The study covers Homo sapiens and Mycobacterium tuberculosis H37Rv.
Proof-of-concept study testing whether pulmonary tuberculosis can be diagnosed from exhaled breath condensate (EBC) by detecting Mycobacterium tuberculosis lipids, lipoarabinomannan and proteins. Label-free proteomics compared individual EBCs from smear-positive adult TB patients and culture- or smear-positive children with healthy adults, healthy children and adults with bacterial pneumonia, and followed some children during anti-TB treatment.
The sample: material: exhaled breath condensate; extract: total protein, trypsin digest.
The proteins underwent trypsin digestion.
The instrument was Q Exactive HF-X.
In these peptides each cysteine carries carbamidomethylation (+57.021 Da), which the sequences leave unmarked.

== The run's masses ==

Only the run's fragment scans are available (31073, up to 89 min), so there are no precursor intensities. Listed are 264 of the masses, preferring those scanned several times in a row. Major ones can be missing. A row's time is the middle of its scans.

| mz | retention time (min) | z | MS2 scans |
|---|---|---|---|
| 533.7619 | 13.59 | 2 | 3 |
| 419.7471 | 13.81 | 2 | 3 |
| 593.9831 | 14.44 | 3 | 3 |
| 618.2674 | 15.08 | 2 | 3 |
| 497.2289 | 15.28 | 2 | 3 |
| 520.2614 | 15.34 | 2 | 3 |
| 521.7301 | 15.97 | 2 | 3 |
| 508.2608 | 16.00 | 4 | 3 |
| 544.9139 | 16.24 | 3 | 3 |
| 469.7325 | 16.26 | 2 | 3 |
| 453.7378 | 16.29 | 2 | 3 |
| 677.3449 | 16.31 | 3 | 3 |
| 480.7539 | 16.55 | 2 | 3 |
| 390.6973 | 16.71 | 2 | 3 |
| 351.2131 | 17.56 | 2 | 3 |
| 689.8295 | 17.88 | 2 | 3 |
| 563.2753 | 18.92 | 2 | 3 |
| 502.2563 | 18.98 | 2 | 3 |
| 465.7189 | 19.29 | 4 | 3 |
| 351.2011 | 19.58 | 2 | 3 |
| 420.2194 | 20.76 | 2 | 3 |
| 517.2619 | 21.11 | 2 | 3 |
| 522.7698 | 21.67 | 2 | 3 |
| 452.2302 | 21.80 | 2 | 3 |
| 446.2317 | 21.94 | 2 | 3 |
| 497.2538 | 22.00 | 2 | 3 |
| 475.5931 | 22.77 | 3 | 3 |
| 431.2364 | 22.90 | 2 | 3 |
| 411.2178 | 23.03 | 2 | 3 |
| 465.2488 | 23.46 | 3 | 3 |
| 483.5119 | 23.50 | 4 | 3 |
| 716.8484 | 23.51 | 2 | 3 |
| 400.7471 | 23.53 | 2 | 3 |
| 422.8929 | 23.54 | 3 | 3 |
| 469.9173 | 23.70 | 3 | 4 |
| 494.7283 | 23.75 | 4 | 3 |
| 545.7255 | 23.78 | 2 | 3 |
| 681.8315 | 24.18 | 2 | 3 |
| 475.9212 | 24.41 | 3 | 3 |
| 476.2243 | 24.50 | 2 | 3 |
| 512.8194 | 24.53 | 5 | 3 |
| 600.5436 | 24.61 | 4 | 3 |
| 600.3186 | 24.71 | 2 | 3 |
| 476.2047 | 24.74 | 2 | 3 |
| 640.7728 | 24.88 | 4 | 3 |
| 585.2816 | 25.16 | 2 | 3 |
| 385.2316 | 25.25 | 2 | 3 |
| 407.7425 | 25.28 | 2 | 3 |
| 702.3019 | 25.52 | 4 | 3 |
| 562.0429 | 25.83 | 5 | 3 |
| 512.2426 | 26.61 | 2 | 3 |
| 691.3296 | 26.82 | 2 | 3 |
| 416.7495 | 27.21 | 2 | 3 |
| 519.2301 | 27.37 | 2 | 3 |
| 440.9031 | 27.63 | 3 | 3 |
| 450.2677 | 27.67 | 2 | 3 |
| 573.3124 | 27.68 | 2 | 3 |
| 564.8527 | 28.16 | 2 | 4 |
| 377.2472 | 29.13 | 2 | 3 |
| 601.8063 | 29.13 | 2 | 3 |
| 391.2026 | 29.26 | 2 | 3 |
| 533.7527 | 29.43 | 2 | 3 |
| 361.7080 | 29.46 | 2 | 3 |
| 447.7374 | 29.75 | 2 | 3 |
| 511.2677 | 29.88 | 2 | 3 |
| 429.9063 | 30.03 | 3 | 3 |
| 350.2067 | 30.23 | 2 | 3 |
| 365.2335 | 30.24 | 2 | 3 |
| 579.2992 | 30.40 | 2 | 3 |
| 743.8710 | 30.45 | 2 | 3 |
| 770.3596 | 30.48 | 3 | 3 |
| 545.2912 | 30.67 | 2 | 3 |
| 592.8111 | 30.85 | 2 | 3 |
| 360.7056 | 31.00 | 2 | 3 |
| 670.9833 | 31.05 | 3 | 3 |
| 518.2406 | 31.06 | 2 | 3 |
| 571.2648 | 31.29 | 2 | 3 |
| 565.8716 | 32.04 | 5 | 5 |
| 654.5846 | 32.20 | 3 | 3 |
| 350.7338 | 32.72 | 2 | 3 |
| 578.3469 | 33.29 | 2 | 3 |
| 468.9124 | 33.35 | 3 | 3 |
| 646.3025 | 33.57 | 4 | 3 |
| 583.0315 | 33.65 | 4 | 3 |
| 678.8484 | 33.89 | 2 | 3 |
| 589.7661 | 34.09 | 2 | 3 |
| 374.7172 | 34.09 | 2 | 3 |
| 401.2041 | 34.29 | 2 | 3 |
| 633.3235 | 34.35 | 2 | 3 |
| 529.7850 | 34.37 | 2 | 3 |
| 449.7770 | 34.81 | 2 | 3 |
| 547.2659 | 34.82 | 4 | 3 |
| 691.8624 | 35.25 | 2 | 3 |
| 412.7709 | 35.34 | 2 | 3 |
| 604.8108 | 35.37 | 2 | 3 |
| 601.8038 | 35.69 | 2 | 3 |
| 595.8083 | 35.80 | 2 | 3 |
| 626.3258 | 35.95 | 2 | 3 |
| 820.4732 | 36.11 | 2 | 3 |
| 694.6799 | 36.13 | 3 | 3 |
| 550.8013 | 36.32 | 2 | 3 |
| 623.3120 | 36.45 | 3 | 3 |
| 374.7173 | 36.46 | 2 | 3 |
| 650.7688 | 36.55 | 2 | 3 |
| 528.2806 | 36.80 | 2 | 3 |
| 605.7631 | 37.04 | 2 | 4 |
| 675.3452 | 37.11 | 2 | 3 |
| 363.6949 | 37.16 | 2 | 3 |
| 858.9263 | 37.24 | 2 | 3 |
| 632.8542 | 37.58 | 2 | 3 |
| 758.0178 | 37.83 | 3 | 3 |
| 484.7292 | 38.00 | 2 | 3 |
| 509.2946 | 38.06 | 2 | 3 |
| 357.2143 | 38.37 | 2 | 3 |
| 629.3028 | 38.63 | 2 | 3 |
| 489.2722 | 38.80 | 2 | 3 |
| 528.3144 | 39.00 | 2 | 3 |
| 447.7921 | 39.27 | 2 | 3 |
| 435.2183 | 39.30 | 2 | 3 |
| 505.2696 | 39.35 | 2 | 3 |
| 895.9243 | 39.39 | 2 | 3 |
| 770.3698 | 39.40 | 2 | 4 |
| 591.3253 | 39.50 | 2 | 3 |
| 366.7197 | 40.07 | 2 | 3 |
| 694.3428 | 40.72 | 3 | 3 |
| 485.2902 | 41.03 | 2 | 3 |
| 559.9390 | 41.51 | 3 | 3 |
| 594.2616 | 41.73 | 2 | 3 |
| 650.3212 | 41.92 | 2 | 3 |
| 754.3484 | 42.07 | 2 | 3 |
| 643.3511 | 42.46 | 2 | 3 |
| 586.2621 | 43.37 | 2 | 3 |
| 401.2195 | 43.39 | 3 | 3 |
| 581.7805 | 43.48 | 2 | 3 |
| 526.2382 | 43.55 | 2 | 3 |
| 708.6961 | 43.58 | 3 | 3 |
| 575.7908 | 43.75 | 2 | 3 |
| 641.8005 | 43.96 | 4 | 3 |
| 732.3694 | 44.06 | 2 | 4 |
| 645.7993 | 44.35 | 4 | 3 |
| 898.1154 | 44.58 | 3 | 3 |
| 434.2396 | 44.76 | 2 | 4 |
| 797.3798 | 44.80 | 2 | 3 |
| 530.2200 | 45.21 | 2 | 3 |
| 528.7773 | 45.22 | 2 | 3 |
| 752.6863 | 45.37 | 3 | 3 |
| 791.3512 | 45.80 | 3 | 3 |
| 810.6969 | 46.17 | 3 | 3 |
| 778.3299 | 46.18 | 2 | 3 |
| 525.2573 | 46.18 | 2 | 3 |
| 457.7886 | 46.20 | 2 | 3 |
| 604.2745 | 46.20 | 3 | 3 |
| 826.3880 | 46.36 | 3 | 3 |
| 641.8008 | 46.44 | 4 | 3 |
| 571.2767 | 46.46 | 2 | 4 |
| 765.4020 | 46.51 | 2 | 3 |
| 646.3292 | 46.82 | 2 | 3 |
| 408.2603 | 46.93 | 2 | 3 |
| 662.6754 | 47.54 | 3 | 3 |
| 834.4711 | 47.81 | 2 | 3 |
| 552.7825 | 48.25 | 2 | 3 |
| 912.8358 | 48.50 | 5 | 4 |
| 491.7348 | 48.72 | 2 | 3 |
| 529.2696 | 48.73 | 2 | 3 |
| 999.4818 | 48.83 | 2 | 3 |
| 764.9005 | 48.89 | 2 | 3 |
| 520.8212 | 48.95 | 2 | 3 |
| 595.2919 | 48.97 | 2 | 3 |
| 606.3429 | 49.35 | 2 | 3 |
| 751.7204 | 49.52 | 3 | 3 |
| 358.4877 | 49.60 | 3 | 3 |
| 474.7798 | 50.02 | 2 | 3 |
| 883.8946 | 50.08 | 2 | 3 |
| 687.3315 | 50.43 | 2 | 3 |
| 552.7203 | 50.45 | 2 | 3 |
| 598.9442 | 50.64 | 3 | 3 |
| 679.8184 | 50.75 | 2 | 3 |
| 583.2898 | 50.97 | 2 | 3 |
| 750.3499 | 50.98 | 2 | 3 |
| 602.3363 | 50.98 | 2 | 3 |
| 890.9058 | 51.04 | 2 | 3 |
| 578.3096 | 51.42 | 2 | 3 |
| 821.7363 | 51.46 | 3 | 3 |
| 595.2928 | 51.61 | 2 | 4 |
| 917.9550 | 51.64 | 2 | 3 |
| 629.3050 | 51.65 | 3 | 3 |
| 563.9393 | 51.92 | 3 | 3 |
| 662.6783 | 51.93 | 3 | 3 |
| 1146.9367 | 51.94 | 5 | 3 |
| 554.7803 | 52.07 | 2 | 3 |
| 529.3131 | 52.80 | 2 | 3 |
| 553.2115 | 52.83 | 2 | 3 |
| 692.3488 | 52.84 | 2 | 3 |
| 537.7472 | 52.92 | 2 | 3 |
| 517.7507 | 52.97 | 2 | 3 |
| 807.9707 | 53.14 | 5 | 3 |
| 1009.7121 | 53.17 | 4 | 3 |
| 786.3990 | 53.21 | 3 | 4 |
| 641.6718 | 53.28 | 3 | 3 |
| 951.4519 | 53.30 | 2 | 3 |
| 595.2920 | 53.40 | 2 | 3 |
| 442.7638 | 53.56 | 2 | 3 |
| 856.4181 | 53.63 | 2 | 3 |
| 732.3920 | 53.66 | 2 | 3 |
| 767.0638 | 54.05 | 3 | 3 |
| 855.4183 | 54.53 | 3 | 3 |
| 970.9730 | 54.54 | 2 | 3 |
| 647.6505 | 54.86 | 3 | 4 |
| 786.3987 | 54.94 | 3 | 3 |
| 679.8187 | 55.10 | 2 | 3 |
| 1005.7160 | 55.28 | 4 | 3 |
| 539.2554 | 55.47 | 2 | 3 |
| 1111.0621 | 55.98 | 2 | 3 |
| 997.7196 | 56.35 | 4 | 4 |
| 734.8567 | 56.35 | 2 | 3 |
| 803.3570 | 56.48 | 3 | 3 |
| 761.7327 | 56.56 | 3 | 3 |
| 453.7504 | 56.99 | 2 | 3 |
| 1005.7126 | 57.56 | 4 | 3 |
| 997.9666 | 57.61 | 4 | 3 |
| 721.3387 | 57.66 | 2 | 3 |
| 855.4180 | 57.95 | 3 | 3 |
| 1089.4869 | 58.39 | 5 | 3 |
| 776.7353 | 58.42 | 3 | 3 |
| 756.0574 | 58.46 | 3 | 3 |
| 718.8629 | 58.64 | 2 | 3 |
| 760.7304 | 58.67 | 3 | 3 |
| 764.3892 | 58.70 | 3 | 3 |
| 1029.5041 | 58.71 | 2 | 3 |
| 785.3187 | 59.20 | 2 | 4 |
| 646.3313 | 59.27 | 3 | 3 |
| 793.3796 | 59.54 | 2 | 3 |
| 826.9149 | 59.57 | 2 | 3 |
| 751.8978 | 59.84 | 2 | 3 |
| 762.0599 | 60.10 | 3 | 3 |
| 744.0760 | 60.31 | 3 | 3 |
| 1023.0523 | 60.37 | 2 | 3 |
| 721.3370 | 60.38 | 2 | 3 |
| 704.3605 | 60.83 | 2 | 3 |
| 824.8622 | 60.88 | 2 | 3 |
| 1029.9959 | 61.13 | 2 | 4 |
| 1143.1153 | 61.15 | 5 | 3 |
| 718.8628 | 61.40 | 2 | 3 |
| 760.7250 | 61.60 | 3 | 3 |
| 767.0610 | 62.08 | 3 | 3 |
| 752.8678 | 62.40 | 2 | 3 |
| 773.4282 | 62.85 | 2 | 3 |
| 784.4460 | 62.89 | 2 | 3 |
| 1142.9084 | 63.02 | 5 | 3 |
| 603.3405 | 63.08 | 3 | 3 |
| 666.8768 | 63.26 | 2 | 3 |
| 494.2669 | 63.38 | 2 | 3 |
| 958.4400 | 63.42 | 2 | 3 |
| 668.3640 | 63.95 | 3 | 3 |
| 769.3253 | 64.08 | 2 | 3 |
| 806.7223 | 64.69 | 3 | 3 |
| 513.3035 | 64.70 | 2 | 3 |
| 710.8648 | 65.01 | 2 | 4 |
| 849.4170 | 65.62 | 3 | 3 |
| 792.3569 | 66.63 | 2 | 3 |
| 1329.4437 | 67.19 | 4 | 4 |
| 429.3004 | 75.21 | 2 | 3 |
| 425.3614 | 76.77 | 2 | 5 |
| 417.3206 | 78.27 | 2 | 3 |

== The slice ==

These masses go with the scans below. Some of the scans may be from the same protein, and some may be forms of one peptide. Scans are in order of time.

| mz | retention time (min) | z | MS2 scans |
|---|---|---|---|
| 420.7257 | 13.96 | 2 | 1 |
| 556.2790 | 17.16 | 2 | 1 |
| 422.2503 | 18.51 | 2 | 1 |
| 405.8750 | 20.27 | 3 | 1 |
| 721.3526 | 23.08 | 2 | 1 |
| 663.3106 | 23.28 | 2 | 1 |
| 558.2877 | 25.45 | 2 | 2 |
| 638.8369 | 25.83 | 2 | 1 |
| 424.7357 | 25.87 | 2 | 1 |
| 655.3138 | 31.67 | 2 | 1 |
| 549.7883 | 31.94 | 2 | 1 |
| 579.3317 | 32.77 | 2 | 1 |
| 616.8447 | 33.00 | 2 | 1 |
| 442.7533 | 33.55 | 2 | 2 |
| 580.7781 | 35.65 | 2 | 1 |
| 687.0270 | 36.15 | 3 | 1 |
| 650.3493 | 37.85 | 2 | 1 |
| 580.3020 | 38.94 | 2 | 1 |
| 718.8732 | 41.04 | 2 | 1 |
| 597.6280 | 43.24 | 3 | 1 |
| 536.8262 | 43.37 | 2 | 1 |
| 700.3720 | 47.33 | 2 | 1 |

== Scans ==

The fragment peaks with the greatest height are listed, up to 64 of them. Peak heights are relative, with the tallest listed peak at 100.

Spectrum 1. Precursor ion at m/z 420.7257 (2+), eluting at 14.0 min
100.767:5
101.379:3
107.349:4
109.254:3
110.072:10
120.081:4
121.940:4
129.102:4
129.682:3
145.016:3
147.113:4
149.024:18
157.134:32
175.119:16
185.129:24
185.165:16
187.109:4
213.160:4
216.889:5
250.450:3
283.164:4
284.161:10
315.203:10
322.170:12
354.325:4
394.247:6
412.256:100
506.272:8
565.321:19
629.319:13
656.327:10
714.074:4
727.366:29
Likeliest peptide: LAEDPPAK
Est. probability: 90%
Source protein: Malonyl CoA-acyl carrier protein transacylase (fabD, P9WNG5, Mycobacterium tuberculosis)
Marked peaks: 129.102 is y1-18; 147.113 is y1; 157.134 is a2; 185.129 is b2; 315.203 is y3; 394.247 is y4-18; 412.256 is y4; 656.327 is y6; 727.366 is y7

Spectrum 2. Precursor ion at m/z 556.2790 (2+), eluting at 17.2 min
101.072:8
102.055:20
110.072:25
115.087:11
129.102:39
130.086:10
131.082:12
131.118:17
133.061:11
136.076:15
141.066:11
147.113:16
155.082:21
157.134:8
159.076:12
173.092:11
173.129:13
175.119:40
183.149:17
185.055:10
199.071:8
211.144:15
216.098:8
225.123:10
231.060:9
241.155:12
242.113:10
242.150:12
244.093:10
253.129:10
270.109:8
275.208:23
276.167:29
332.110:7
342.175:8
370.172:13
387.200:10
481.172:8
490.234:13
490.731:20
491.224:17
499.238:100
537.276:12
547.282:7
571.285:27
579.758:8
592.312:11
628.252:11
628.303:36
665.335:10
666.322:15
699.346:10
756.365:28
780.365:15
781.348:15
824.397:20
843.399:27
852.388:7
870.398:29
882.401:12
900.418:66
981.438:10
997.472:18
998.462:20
Likeliest peptide: LPGSGAGPSPDR at M+1
Est. probability: 90%
Source protein: Possible alkyldihydroxyacetonephosphate synthase AgpS (Alkyl-DHAP synthase) (Alkylglycerone-phosphate synthase) (agpS, O05784, Mycobacterium tuberculosis)
Marked peaks: 155.082 is internal-PG; 175.119 is y1; 183.149 is a2; 211.144 is b2; 216.098 is internal-SGA; 242.113 is internal-PGS; 370.172 is y3-17; 387.200 is y3; 490.234 is y11-18^2; 490.731 is y11-17^2; 499.238 is y11^2; 571.285 is y5; 628.303 is y6; 699.346 is y7; 756.365 is y8; 843.399 is y9; 882.401 is y10-18; 900.418 is y10; 997.472 is y11

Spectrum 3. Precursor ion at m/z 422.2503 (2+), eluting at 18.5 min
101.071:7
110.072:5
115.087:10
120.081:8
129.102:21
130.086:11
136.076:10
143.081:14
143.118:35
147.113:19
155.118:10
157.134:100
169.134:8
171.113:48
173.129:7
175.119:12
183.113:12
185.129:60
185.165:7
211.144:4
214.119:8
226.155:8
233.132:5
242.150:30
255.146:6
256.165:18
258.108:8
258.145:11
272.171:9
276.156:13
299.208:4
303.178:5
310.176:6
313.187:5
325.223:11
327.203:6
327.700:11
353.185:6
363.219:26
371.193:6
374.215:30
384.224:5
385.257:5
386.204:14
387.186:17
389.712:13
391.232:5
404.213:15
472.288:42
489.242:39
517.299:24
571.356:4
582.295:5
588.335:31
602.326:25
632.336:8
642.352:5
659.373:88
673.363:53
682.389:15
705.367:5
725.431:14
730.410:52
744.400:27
Likeliest peptide: LAAALQEK
Est. probability: 99%
Source protein: Large ribosomal subunit protein uL10 (rplJ, P9WHE7, Mycobacterium tuberculosis)
Marked peaks: 101.071 is immonium Q; 115.087 is internal-AA-28; 129.102 is y1-18; 130.086 is y1-17; 143.081 is internal-AA; 147.113 is y1; 157.134 is a2; 185.129 is b2; 214.119 is internal-AAA; 256.165 is b3; 258.108 is internal-QE; 258.145 is y2-18; 276.156 is y2; 299.208 is a4; 313.187 is internal-ALQ; 327.203 is b4; 353.185 is internal-LQE-18; 371.193 is internal-LQE; 384.224 is internal-AALQ; 386.204 is y3-18; 387.186 is y3-17; 404.213 is y3; 517.299 is y4; 588.335 is y5; 642.352 is y6-17; 659.373 is y6; 730.410 is y7
Likely co-fragmented peptide: VAALDAAGR, charge 2, m/z 422.24; its peaks: 171.113 is b2; 175.119 is y1; 242.150 is b3; 303.178 is y3; 374.215 is y4; 489.242 is y5; 602.326 is y6; 673.363 is y7; 744.400 is y8

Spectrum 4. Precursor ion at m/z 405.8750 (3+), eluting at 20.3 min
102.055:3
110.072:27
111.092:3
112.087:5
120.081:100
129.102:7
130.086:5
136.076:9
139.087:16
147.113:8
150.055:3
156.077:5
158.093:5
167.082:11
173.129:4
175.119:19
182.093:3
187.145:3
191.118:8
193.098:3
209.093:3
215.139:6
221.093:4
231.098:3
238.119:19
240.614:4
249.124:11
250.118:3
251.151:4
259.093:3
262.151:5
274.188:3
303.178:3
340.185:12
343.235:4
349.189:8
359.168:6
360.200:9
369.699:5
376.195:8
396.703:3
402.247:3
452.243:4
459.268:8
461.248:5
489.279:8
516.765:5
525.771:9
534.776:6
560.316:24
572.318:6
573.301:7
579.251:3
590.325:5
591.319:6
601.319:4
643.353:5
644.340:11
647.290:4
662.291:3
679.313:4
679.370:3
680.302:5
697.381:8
Likeliest peptide: FEELHTVANR
Est. probability: 99%
Source protein: Probable conserved transmembrane protein (Rv0713, I6WZ58, Mycobacterium tuberculosis)
Marked peaks: 102.055 is immonium E; 110.072 is immonium H; 112.087 is immonium R-17; 120.081 is immonium F; 158.093 is y1-17; 175.119 is y1; 231.098 is internal-EE-28; 249.124 is a2; 251.151 is internal-LH; 259.093 is internal-EE; 340.185 is y6-18^2; 349.189 is y6^2; 360.200 is y3; 459.268 is y4; 461.248 is y8-18^2; 525.771 is y9-18^2; 534.776 is y9^2; 560.316 is y5; 679.370 is y6-18; 697.381 is y6

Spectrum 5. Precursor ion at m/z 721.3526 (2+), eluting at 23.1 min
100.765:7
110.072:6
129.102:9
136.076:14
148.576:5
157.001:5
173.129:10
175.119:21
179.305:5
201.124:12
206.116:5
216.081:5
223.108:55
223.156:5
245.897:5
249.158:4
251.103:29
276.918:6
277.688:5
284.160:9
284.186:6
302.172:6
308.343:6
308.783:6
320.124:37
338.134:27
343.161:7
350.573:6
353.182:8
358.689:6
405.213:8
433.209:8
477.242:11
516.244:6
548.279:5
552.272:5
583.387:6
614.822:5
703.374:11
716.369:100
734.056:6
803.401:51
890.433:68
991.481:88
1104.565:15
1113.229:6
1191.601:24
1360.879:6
Likeliest peptide: SYSLTSSPAASGSAR
Est. probability: 99%
Source protein: NADPH oxidoreductase (Rv3230c, P9WNE9, Mycobacterium tuberculosis)
Marked peaks: 136.076 is immonium Y; 173.129 is internal-SL-28; 175.119 is y1; 201.124 is internal-SL; 223.108 is a2; 251.103 is b2; 284.160 is internal-SLT-18; 302.172 is internal-SLT; 320.124 is b3-18; 338.134 is b3; 343.161 is internal-SSPA; 358.689 is y8^2; 433.209 is b4-18; 477.242 is y5; 548.279 is y6; 552.272 is b5; 716.369 is y8; 803.401 is y9; 890.433 is y10; 991.481 is y11; 1104.565 is y12; 1191.601 is y13

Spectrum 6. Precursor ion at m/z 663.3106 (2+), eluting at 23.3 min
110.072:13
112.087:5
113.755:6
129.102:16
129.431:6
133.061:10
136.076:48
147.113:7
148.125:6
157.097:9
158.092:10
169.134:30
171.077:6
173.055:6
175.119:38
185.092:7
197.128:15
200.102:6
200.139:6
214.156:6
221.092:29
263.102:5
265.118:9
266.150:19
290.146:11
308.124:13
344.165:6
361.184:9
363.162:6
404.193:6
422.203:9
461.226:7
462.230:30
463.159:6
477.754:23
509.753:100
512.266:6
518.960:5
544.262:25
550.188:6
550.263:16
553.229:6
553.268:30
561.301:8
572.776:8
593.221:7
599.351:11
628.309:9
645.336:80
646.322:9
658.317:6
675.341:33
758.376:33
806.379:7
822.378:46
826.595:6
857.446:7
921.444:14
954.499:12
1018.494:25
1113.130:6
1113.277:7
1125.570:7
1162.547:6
Likeliest peptide: YGSPVM[Oxidation]NVTADR
Est. probability: 99%
Source protein: Conserved protein (Rv2315c, P71897, Mycobacterium tuberculosis)
Marked peaks: 112.087 is immonium R-17; 136.076 is immonium Y; 157.097 is internal-SP-28; 158.092 is y1-17; 169.134 is internal-PV-28; 175.119 is y1; 185.092 is internal-SP; 197.128 is internal-PV; 221.092 is b2; 290.146 is y2; 308.124 is b3; 344.165 is internal-PVM[Oxidation]; 361.184 is y3; 461.226 is y8^2; 462.230 is y4; 477.754 is y9-64^2; 509.753 is y9^2; 553.268 is y10^2; 561.301 is y5; 572.776 is y11-18^2; 658.317 is y6-17; 675.341 is y6; 758.376 is y7-64; 822.378 is y7; 857.446 is y8-64; 921.444 is y8; 954.499 is y9-64; 1018.494 is y9; 1162.547 is y11

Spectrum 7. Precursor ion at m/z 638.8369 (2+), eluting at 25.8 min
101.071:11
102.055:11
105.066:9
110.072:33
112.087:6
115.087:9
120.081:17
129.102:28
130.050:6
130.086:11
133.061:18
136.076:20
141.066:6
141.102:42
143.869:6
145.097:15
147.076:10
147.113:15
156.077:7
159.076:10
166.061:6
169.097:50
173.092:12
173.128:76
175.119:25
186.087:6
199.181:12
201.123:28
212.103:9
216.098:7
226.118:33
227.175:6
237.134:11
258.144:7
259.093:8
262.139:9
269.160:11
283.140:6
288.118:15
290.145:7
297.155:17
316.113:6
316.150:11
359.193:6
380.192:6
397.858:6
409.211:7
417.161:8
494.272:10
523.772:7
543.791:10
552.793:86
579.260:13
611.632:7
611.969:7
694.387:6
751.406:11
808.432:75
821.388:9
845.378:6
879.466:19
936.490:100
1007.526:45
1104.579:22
Likeliest peptide: TAPAGAGGTVTFAR
Est. probability: 99%
Source protein: NADPH oxidoreductase (Rv3230c, P9WNE9, Mycobacterium tuberculosis)
Marked peaks: 112.087 is immonium R-17; 120.081 is immonium F; 141.066 is internal-GT-18; 141.102 is internal-AP-28; 145.097 is a2; 159.076 is internal-GT; 169.097 is internal-AP; 173.092 is b2; 173.128 is internal-TV-28; 175.119 is y1; 186.087 is internal-GAG; 201.123 is internal-TV; 216.098 is internal-GGT; 226.118 is internal-PAG; 258.144 is internal-GTV; 297.155 is internal-APAG; 359.193 is internal-GTVT; 380.192 is b5-18; 494.272 is y4; 543.791 is y12-18^2; 552.793 is y12^2; 694.387 is y6; 751.406 is y7; 808.432 is y8; 879.466 is y9; 936.490 is y10; 1007.526 is y11; 1104.579 is y12

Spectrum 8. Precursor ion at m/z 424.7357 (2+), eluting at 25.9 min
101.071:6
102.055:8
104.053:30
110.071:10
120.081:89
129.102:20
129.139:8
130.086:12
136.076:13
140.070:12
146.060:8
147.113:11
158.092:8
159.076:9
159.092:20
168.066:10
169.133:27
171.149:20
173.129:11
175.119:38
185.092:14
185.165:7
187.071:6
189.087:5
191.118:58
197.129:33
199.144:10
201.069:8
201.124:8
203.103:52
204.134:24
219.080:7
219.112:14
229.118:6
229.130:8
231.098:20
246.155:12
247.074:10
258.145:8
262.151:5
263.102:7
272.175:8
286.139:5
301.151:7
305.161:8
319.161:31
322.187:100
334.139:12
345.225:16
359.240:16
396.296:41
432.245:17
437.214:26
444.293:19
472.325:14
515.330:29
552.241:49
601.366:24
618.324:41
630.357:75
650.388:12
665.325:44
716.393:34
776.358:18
Likeliest peptide: AFDAVVAR
Est. probability: 99%
Source protein: Serine/threonine-protein kinase PknH (pknH, P9WI71, Mycobacterium tuberculosis)
Marked peaks: 120.081 is immonium F; 158.092 is y1-17; 175.119 is y1; 191.118 is a2; 219.112 is b2; 229.130 is y2-17; 246.155 is y2; 286.139 is internal-DAV; 334.139 is b3; 345.225 is y3; 444.293 is y4; 515.330 is y5; 630.357 is y6

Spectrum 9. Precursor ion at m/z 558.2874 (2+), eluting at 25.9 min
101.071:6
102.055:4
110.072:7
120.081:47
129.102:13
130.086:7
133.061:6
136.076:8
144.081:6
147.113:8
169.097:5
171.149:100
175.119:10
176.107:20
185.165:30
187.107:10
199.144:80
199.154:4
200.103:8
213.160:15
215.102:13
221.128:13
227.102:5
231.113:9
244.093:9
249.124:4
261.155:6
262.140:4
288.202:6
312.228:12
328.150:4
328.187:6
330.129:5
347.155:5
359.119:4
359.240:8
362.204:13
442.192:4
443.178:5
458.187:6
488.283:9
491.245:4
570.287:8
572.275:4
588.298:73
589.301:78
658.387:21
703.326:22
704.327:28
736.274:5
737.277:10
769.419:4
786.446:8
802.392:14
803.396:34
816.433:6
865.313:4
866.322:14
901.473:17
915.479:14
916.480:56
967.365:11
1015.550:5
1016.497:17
Likeliest peptide: VDDQVAEAIR
Est. probability: 90%
Source protein: D-alanine--D-alanine ligase (ddl, P9WP31, Mycobacterium tuberculosis)
Marked peaks: 101.071 is immonium Q; 102.055 is immonium E; 175.119 is y1; 187.107 is a2; 215.102 is b2; 288.202 is y2; 330.129 is b3; 359.240 is y3; 458.187 is b4; 488.283 is y4; 658.387 is y6; 769.419 is y7-17; 786.446 is y7; 901.473 is y8; 1016.497 is y9
Likely co-fragmented peptide: VVIVDPETNK, charge 2, m/z 557.31; its peaks: 147.113 is y1; 199.144 is b2; 261.155 is y2; 312.228 is b3; 362.204 is y3; 491.245 is y4; 588.298 is y5; 703.326 is y6; 802.392 is y7; 915.479 is y8

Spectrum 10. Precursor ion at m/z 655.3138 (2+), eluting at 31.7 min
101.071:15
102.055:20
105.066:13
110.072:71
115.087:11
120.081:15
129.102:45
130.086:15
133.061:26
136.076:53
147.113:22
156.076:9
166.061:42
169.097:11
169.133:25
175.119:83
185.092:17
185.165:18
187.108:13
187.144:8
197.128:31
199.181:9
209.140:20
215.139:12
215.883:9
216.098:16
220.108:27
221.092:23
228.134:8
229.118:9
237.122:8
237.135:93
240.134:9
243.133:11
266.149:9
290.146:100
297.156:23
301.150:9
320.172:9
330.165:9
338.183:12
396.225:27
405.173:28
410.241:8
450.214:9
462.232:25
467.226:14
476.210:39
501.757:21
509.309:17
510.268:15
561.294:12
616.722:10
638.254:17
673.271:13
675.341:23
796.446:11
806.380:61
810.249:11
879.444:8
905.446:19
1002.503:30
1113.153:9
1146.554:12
Relative to scan 6, this peptide measures about 15.99 Da lighter. Recurring here: that scan's b2, y1, y2, y4, y5 and y6. Shifted by that mass, divided by the ion's charge: that scan's y7 to 806.380, y8 to 905.446, y9 to 1002.503, y9^2 to 501.757, y11 to 1146.554.
Likeliest peptide: YGSPVMNVTADR
Est. probability: 99%
Source protein: Conserved protein (Rv2315c, P71897, Mycobacterium tuberculosis)
Marked peaks: 136.076 is immonium Y; 175.119 is y1; 221.092 is b2; 290.146 is y2; 405.173 is b4; 462.232 is y4; 501.757 is y9^2; 561.294 is y5; 675.341 is y6; 806.380 is y7; 905.446 is y8; 1002.503 is y9; 1146.554 is y11

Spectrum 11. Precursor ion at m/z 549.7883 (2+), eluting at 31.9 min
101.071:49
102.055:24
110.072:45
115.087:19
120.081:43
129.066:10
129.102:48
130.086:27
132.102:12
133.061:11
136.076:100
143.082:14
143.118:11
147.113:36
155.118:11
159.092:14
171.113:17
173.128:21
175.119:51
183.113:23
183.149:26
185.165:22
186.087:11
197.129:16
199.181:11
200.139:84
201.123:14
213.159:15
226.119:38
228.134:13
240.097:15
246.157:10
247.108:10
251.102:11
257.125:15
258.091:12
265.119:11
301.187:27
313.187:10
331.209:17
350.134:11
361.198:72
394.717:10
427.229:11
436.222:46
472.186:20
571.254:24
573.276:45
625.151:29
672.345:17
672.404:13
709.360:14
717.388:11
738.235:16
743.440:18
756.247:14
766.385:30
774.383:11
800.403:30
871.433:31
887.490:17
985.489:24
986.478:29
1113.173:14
Likeliest peptide: IGQQVPDWR
Est. probability: 99%
Source protein: NADPH oxidoreductase (Rv3230c, P9WNE9, Mycobacterium tuberculosis)
Marked peaks: 101.071 is immonium Q; 143.118 is a2; 159.092 is immonium W; 171.113 is b2; 175.119 is y1; 361.198 is y2; 427.229 is b4; 573.276 is y4; 672.345 is y5; 800.403 is y6; 985.489 is y8

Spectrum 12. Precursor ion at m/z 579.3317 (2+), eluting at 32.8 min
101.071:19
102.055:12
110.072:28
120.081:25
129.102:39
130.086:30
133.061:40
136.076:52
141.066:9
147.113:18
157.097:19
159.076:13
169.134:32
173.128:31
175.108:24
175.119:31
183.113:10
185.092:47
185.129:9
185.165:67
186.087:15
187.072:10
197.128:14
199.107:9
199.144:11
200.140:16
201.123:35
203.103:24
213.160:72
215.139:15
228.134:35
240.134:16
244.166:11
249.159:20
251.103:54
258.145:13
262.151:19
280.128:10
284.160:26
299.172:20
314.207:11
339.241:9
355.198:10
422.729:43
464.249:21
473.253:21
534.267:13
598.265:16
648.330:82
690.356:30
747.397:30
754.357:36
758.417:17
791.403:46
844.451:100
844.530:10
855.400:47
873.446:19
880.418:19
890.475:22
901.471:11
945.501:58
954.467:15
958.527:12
Likeliest peptide: IVTPVGISESR
Est. probability: 99%
Source protein: Possible alkyldihydroxyacetonephosphate synthase AgpS (Alkyl-DHAP synthase) (Alkylglycerone-phosphate synthase) (agpS, O05784, Mycobacterium tuberculosis)
Marked peaks: 102.055 is immonium E; 175.119 is y1; 185.165 is a2; 213.160 is b2; 240.134 is internal-GIS-18; 258.145 is internal-GIS; 262.151 is y2; 314.207 is b3; 355.198 is internal-TPVG; 422.729 is y8^2; 464.249 is y9-18^2; 473.253 is y9^2; 648.330 is y6; 747.397 is y7; 844.451 is y8; 945.501 is y9

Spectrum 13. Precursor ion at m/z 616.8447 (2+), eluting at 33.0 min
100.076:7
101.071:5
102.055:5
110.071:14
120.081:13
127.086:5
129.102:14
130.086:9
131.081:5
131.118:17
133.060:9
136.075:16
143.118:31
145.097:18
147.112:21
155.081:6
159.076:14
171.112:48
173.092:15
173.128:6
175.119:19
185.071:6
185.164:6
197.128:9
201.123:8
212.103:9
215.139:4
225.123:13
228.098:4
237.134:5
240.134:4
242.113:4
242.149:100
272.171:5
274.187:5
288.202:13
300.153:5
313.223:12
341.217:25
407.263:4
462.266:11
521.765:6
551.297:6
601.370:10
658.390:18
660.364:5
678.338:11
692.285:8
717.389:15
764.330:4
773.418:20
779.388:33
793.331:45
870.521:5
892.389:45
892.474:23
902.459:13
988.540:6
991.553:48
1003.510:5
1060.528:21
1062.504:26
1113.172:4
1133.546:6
Likeliest peptide: LQVLTTDTSVR
Est. probability: 99%
Source protein: Probable conserved transmembrane protein (Rv0713, I6WZ58, Mycobacterium tuberculosis)
Marked peaks: 101.071 is immonium Q; 175.119 is y1; 225.123 is b2-17; 242.149 is b2; 274.187 is y2; 313.223 is a3; 341.217 is b3; 462.266 is y4; 551.297 is y10-18^2; 678.338 is y6; 779.388 is y7; 892.474 is y8; 991.553 is y9
Likely co-fragmented peptide: ATGTEDGPPFIK, charge 2, m/z 616.81; its peaks: 147.112 is y1; 173.092 is b2; 407.263 is y3; 601.370 is y5; 658.390 is y6; 773.418 is y7; 902.459 is y8; 1003.510 is y9; 1060.528 is y10

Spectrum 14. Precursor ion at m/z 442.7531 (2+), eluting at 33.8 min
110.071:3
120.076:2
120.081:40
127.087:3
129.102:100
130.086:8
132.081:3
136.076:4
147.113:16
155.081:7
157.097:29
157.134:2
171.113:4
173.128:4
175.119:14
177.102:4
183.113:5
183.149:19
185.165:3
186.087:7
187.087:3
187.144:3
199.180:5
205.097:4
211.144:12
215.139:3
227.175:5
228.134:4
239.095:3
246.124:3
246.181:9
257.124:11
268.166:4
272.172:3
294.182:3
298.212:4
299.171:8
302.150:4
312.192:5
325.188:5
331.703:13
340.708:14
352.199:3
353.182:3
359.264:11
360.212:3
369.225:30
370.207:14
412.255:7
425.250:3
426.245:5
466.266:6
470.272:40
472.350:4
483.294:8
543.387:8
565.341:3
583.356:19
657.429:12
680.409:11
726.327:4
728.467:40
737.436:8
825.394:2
Likeliest peptide: FGPLTPPR
Est. probability: 99%
Source protein: Serine/threonine-protein kinase PknH (pknH, P9WI71, Mycobacterium tuberculosis)
Marked peaks: 120.081 is immonium F; 175.119 is y1; 177.102 is a2; 187.087 is b2-18; 205.097 is b2; 268.166 is internal-GPL; 272.172 is y2; 294.182 is internal-PLT-18; 302.150 is b3; 312.192 is internal-PLT; 331.703 is y6-18^2; 340.708 is y6^2; 352.199 is y3-17; 360.212 is y7-18^2; 369.225 is y3; 470.272 is y4; 565.341 is y5-18; 583.356 is y5; 680.409 is y6; 737.436 is y7
Likely co-fragmented peptide: GVANALLVK, charge 2, m/z 442.78; its peaks: 147.113 is y1; 157.097 is b2; 228.134 is b3; 246.181 is y2; 359.264 is y3; 472.350 is y4; 543.387 is y5; 657.429 is y6; 728.467 is y7

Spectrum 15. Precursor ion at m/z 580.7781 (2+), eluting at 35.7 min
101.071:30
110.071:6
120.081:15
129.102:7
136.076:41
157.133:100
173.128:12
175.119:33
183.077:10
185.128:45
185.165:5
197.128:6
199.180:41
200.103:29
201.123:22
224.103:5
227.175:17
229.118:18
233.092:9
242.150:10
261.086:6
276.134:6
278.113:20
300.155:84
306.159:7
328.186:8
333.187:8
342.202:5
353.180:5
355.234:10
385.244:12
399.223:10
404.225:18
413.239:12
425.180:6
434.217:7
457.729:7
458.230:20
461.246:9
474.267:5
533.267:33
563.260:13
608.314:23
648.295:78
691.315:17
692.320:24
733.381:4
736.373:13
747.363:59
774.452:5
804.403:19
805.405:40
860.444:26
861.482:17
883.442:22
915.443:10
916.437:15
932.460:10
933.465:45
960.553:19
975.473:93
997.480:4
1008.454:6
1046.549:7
Likeliest peptide: YNFQFTGQR
Est. probability: 90%
Source protein: Conserved protein (Rv2315c, P71897, Mycobacterium tuberculosis)
Marked peaks: 101.071 is immonium Q; 120.081 is immonium F; 136.076 is immonium Y; 175.119 is y1; 261.086 is b2-17; 278.113 is b2; 425.180 is b3; 461.246 is y4; 608.314 is y5; 736.373 is y6; 883.442 is y7; 997.480 is y8
Likely co-fragmented peptide: AIDLVDEAASR, charge 2, m/z 580.30; its peaks: 185.128 is b2; 300.155 is b3; 333.187 is y3; 404.225 is y4; 413.239 is b4; 533.267 is y5; 648.295 is y6; 747.363 is y7; 860.444 is y8; 975.473 is y9

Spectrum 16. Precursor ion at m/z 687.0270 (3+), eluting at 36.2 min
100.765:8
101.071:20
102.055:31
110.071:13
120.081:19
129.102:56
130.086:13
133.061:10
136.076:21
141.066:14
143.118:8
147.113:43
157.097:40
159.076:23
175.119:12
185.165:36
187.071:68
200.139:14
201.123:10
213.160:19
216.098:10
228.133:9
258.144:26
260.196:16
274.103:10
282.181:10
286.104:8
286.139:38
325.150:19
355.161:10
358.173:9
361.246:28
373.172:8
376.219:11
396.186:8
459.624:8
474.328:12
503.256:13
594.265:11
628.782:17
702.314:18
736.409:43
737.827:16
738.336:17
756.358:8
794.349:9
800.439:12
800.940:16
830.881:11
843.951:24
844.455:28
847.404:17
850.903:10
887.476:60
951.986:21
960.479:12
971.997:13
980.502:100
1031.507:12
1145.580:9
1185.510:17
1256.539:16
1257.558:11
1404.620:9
Likeliest peptide: VGESSQTSDRPDNVIITLK
Est. probability: 99%
Source protein: Probable conserved transmembrane protein (Rv0713, I6WZ58, Mycobacterium tuberculosis)
Marked peaks: 101.071 is immonium Q; 102.055 is immonium E; 129.102 is a2; 130.086 is y1-17; 147.113 is y1; 157.097 is b2; 159.076 is internal-GE-28; 185.165 is internal-VI-28; 187.071 is internal-GE; 213.160 is internal-VI; 216.098 is internal-SQ; 258.144 is a3; 260.196 is y2; 274.103 is internal-GES; 286.139 is b3; 355.161 is b4-18; 361.246 is y3; 373.172 is b4; 474.328 is y4; 736.409 is y13^2; 800.439 is y14^2; 800.940 is y14^2+i; 843.951 is y15^2; 844.455 is y15^2+i; 887.476 is y16^2; 951.986 is y17^2; 971.997 is y18-17^2; 980.502 is y18^2

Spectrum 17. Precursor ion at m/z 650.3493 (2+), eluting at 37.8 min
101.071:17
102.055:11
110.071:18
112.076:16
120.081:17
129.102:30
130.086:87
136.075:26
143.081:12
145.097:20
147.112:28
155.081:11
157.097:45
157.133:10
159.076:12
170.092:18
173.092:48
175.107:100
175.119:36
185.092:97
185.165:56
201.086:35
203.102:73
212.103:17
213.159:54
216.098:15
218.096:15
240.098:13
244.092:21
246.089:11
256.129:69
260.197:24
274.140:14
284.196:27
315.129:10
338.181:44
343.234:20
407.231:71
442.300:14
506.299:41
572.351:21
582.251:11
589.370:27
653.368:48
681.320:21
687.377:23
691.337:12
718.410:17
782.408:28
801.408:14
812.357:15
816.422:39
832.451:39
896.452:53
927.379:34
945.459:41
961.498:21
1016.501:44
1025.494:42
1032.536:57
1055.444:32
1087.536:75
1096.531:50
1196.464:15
Likeliest peptide: VLAAEEDAAALAR
Est. probability: 99%
Source protein: Deoxyguanosinetriphosphate triphosphohydrolase-like protein (dgt, P9WNY7, Mycobacterium tuberculosis)
Marked peaks: 102.055 is immonium E; 175.119 is y1; 185.165 is a2; 213.159 is b2; 284.196 is b3; 572.351 is y6; 687.377 is y7; 816.422 is y8; 945.459 is y9; 1016.501 is y10; 1087.536 is y11
Likely co-fragmented peptide: TTAENEFVM[Oxidation]LK, charge 2, m/z 649.82; its peaks: 147.112 is y1; 203.102 is b2; 260.197 is y2; 274.140 is b3; 407.231 is y3; 506.299 is y4; 653.368 is y5; 782.408 is y6; 896.452 is y7; 1025.494 is y8; 1096.531 is y9

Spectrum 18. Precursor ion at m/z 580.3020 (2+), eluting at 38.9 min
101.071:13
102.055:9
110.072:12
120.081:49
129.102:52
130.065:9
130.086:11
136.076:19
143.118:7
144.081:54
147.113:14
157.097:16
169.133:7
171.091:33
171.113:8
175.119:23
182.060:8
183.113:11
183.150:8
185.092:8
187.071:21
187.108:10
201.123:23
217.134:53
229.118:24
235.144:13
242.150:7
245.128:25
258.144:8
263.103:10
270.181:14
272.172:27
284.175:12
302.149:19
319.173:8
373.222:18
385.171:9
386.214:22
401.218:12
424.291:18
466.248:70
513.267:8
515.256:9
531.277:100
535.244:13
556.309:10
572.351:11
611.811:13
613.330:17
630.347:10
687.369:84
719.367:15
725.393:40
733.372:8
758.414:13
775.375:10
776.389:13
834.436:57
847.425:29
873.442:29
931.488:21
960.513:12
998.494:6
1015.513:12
Likeliest peptide: IDPFGVPASEK
Est. probability: 99%
Source protein: Conserved protein (Rv2315c, P71897, Mycobacterium tuberculosis)
Marked peaks: 102.055 is immonium E; 120.081 is immonium F; 129.102 is y1-18; 130.086 is y1-17; 147.113 is y1; 201.123 is a2; 229.118 is b2; 258.144 is y2-18; 302.149 is internal-PFG; 385.171 is internal-PASE; 401.218 is internal-PFGV; 466.248 is y9^2; 513.267 is y5-18; 531.277 is y5; 630.347 is y6; 687.369 is y7; 834.436 is y8; 931.488 is y9

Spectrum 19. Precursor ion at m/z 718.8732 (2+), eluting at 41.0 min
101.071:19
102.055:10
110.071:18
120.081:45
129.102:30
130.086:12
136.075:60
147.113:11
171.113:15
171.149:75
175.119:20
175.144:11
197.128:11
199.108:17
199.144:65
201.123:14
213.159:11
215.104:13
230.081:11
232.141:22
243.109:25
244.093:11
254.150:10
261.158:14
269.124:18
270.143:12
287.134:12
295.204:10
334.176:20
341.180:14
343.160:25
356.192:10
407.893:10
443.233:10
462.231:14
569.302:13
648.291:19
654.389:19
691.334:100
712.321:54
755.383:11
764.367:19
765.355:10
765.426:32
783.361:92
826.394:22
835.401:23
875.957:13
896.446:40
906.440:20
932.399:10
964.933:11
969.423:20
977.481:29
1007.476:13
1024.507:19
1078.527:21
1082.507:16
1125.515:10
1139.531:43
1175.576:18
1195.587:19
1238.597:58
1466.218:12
Likeliest peptide: VVVDQIASYTEGR
Est. probability: 99%
Source protein: Deoxyguanosinetriphosphate triphosphohydrolase-like protein (dgt, P9WNY7, Mycobacterium tuberculosis)
Marked peaks: 101.071 is immonium Q; 102.055 is immonium E; 136.075 is immonium Y; 171.149 is a2; 175.119 is y1; 199.144 is b2; 215.104 is internal-VD; 232.141 is y2; 244.093 is internal-DQ; 343.160 is internal-VDQ; 462.231 is y4; 654.389 is b6; 712.321 is y6; 765.355 is y7-18; 783.361 is y7; 896.446 is y8; 1007.476 is y9-17; 1024.507 is y9; 1139.531 is y10; 1238.597 is y11
Likely co-fragmented peptide: NQLLDDVSGGYTR, charge 2, m/z 719.35; its peaks: 243.109 is b2; 356.192 is b3; 969.423 is y9; 1082.507 is y10; 1195.587 is y11

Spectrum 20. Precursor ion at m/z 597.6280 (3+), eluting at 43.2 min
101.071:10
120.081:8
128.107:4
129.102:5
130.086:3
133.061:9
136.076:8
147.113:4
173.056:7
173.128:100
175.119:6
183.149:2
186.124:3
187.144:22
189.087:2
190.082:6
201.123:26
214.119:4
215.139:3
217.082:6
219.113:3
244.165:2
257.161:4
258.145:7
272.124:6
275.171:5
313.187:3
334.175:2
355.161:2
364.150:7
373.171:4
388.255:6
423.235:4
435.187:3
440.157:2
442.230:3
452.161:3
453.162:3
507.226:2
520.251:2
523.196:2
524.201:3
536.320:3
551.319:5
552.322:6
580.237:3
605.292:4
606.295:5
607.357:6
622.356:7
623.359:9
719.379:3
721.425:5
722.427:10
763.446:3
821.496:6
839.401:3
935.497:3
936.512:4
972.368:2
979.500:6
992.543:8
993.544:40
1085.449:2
Likeliest peptide: LPSEHEYGN[Deamidated]GVAIFTR
Est. probability: 85%
Source protein: methylmalonate-semialdehyde dehydrogenase (CoA acylating) (mmsA, O53816, Mycobacterium tuberculosis)
Marked peaks: 120.081 is immonium F; 136.076 is immonium Y; 175.119 is y1; 183.149 is a2; 423.235 is y3; 536.320 is y4; 607.357 is y5; 763.446 is y7; 839.401 is y15^2; 935.497 is y9; 1085.449 is b10

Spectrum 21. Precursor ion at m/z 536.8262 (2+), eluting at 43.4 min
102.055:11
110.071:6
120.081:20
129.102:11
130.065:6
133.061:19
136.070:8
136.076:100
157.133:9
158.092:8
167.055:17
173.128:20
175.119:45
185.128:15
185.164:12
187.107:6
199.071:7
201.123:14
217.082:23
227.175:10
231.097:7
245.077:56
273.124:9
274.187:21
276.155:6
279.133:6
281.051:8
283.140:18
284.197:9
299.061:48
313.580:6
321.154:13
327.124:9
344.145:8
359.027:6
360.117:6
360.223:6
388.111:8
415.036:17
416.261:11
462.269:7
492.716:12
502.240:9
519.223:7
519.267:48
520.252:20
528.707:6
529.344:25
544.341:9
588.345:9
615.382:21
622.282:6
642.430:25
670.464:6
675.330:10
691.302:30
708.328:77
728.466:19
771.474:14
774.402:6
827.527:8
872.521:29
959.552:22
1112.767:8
Likeliest peptide: ISTEIIQLR
Est. probability: 90%
Source protein: Conserved protein (Rv2315c, P71897, Mycobacterium tuberculosis)
Marked peaks: 102.055 is immonium E; 158.092 is y1-17; 173.128 is a2; 175.119 is y1; 201.123 is b2; 416.261 is y3; 529.344 is y4; 642.430 is y5; 771.474 is y6; 872.521 is y7; 959.552 is y8
Likely co-fragmented peptide: DEVLAAINVK, charge 2, m/z 536.31; its peaks: 245.077 is b2; 344.145 is b3; 360.223 is y3; 615.382 is y6; 728.466 is y7

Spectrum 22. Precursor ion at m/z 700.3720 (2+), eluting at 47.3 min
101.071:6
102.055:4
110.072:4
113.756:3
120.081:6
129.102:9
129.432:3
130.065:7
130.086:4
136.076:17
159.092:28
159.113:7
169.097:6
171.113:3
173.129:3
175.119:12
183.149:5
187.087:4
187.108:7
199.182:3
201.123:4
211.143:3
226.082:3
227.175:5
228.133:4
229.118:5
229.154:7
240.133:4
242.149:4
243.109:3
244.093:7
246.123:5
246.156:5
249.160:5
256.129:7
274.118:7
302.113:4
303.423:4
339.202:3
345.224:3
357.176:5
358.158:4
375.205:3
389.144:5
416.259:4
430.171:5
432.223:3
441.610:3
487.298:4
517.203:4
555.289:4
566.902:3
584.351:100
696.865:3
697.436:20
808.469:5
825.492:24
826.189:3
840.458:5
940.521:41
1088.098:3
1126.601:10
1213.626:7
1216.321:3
Likeliest peptide: VSSWDQLPAAVAR
Est. probability: 99%
Source protein: D-alanine--D-alanine ligase (ddl, P9WP31, Mycobacterium tuberculosis)
Marked peaks: 101.071 is immonium Q; 159.092 is immonium W; 159.113 is a2; 169.097 is b2-18; 171.113 is internal-AV; 175.119 is y1; 183.149 is internal-LP-28; 187.108 is b2; 211.143 is internal-LP; 240.133 is internal-PAA; 242.149 is internal-QL; 244.093 is internal-DQ; 246.123 is internal-SW-28; 246.156 is y2; 256.129 is b3-18; 274.118 is internal-SW; 302.113 is internal-WD; 339.202 is internal-QLP; 345.224 is y3; 357.176 is internal-DQL; 389.144 is internal-SWD; 416.259 is y4; 430.171 is internal-WDQ; 487.298 is y5; 517.203 is internal-SWDQ; 555.289 is y10-17^2; 584.351 is y6; 697.436 is y7; 808.469 is y8-17; 825.492 is y8; 940.521 is y9; 1126.601 is y10; 1213.626 is y11

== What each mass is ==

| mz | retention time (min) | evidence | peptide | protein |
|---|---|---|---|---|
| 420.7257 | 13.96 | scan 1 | LAEDPPAK | fabD |
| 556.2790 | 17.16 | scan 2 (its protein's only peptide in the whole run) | LPGSGAGPSPDR at M+1 | agpS (rests on one peptide) |
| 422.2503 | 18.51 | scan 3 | LAAALQEK | rplJ |
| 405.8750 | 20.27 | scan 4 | FEELHTVANR | Probable conserved transmembrane protein (I6WZ58) |
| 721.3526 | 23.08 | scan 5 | SYSLTSSPAASGSAR | Rv3230c |
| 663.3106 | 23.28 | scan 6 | YGSPVM[Oxidation]NVTADR | Conserved protein (P71897) |
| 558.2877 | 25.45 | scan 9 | VDDQVAEAIR | ddl |
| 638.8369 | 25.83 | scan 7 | TAPAGAGGTVTFAR | Rv3230c |
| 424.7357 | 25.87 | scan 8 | AFDAVVAR | pknH |
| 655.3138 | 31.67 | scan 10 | YGSPVMNVTADR | Conserved protein (P71897) |
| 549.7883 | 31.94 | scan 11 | IGQQVPDWR | Rv3230c |
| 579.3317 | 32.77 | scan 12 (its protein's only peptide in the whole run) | IVTPVGISESR | agpS (rests on one peptide) |
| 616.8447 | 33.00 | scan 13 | LQVLTTDTSVR | Probable conserved transmembrane protein (I6WZ58) |
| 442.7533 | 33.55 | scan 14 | FGPLTPPR | pknH |
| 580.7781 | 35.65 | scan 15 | YNFQFTGQR | Conserved protein (P71897) |
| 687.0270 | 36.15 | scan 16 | VGESSQTSDRPDNVIITLK | Probable conserved transmembrane protein (I6WZ58) |
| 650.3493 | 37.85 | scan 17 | VLAAEEDAAALAR | dgt |
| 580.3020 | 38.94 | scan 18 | IDPFGVPASEK | Conserved protein (P71897) |
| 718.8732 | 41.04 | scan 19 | VVVDQIASYTEGR | dgt |
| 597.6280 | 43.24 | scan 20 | LPSEHEYGN[Deamidated]GVAIFTR | mmsA |
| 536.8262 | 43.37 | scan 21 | ISTEIIQLR | Conserved protein (P71897) |
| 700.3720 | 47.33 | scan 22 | VSSWDQLPAAVAR | ddl |

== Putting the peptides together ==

- Scans 2 and 12: 2 peptides of Possible alkyldihydroxyacetonephosphate synthase AgpS (Alkyl-DHAP synthase) (Alkylglycerone-phosphate synthase) (agpS, O05784, Mycobacterium tuberculosis). These scans cover residues 224-234 and 236-247 of its 527 residues.
- Scans 4, 13 and 16: 3 peptides of Probable conserved transmembrane protein (Rv0713, I6WZ58, Mycobacterium tuberculosis). These scans cover residues 82-91, 109-119 and 198-216 of its 313 residues.
- Scans 5, 7 and 11: 3 peptides of NADPH oxidoreductase (Rv3230c, P9WNE9, Mycobacterium tuberculosis). These scans cover residues 110-124, 245-253 and 292-305 of its 380 residues.
- Scans 6, 10, 15, 18 and 21: 4 peptides of Conserved protein (Rv2315c, P71897, Mycobacterium tuberculosis). These scans cover residues 42-50, 129-139, 302-313 and 417-425 of its 505 residues.
- Scans 8 and 14: 2 peptides of Serine/threonine-protein kinase PknH (pknH, P9WI71, Mycobacterium tuberculosis). These scans cover residues 108-115 and 245-252 of its 626 residues.
- Scans 9 and 22: 2 peptides of D-alanine--D-alanine ligase (ddl, P9WP31, Mycobacterium tuberculosis). These scans cover residues 207-219 and 290-299 of its 373 residues.
- Scans 17 and 19: 2 peptides of Deoxyguanosinetriphosphate triphosphohydrolase-like protein (dgt, P9WNY7, Mycobacterium tuberculosis). These scans cover residues 239-251 and 402-414 of its 431 residues.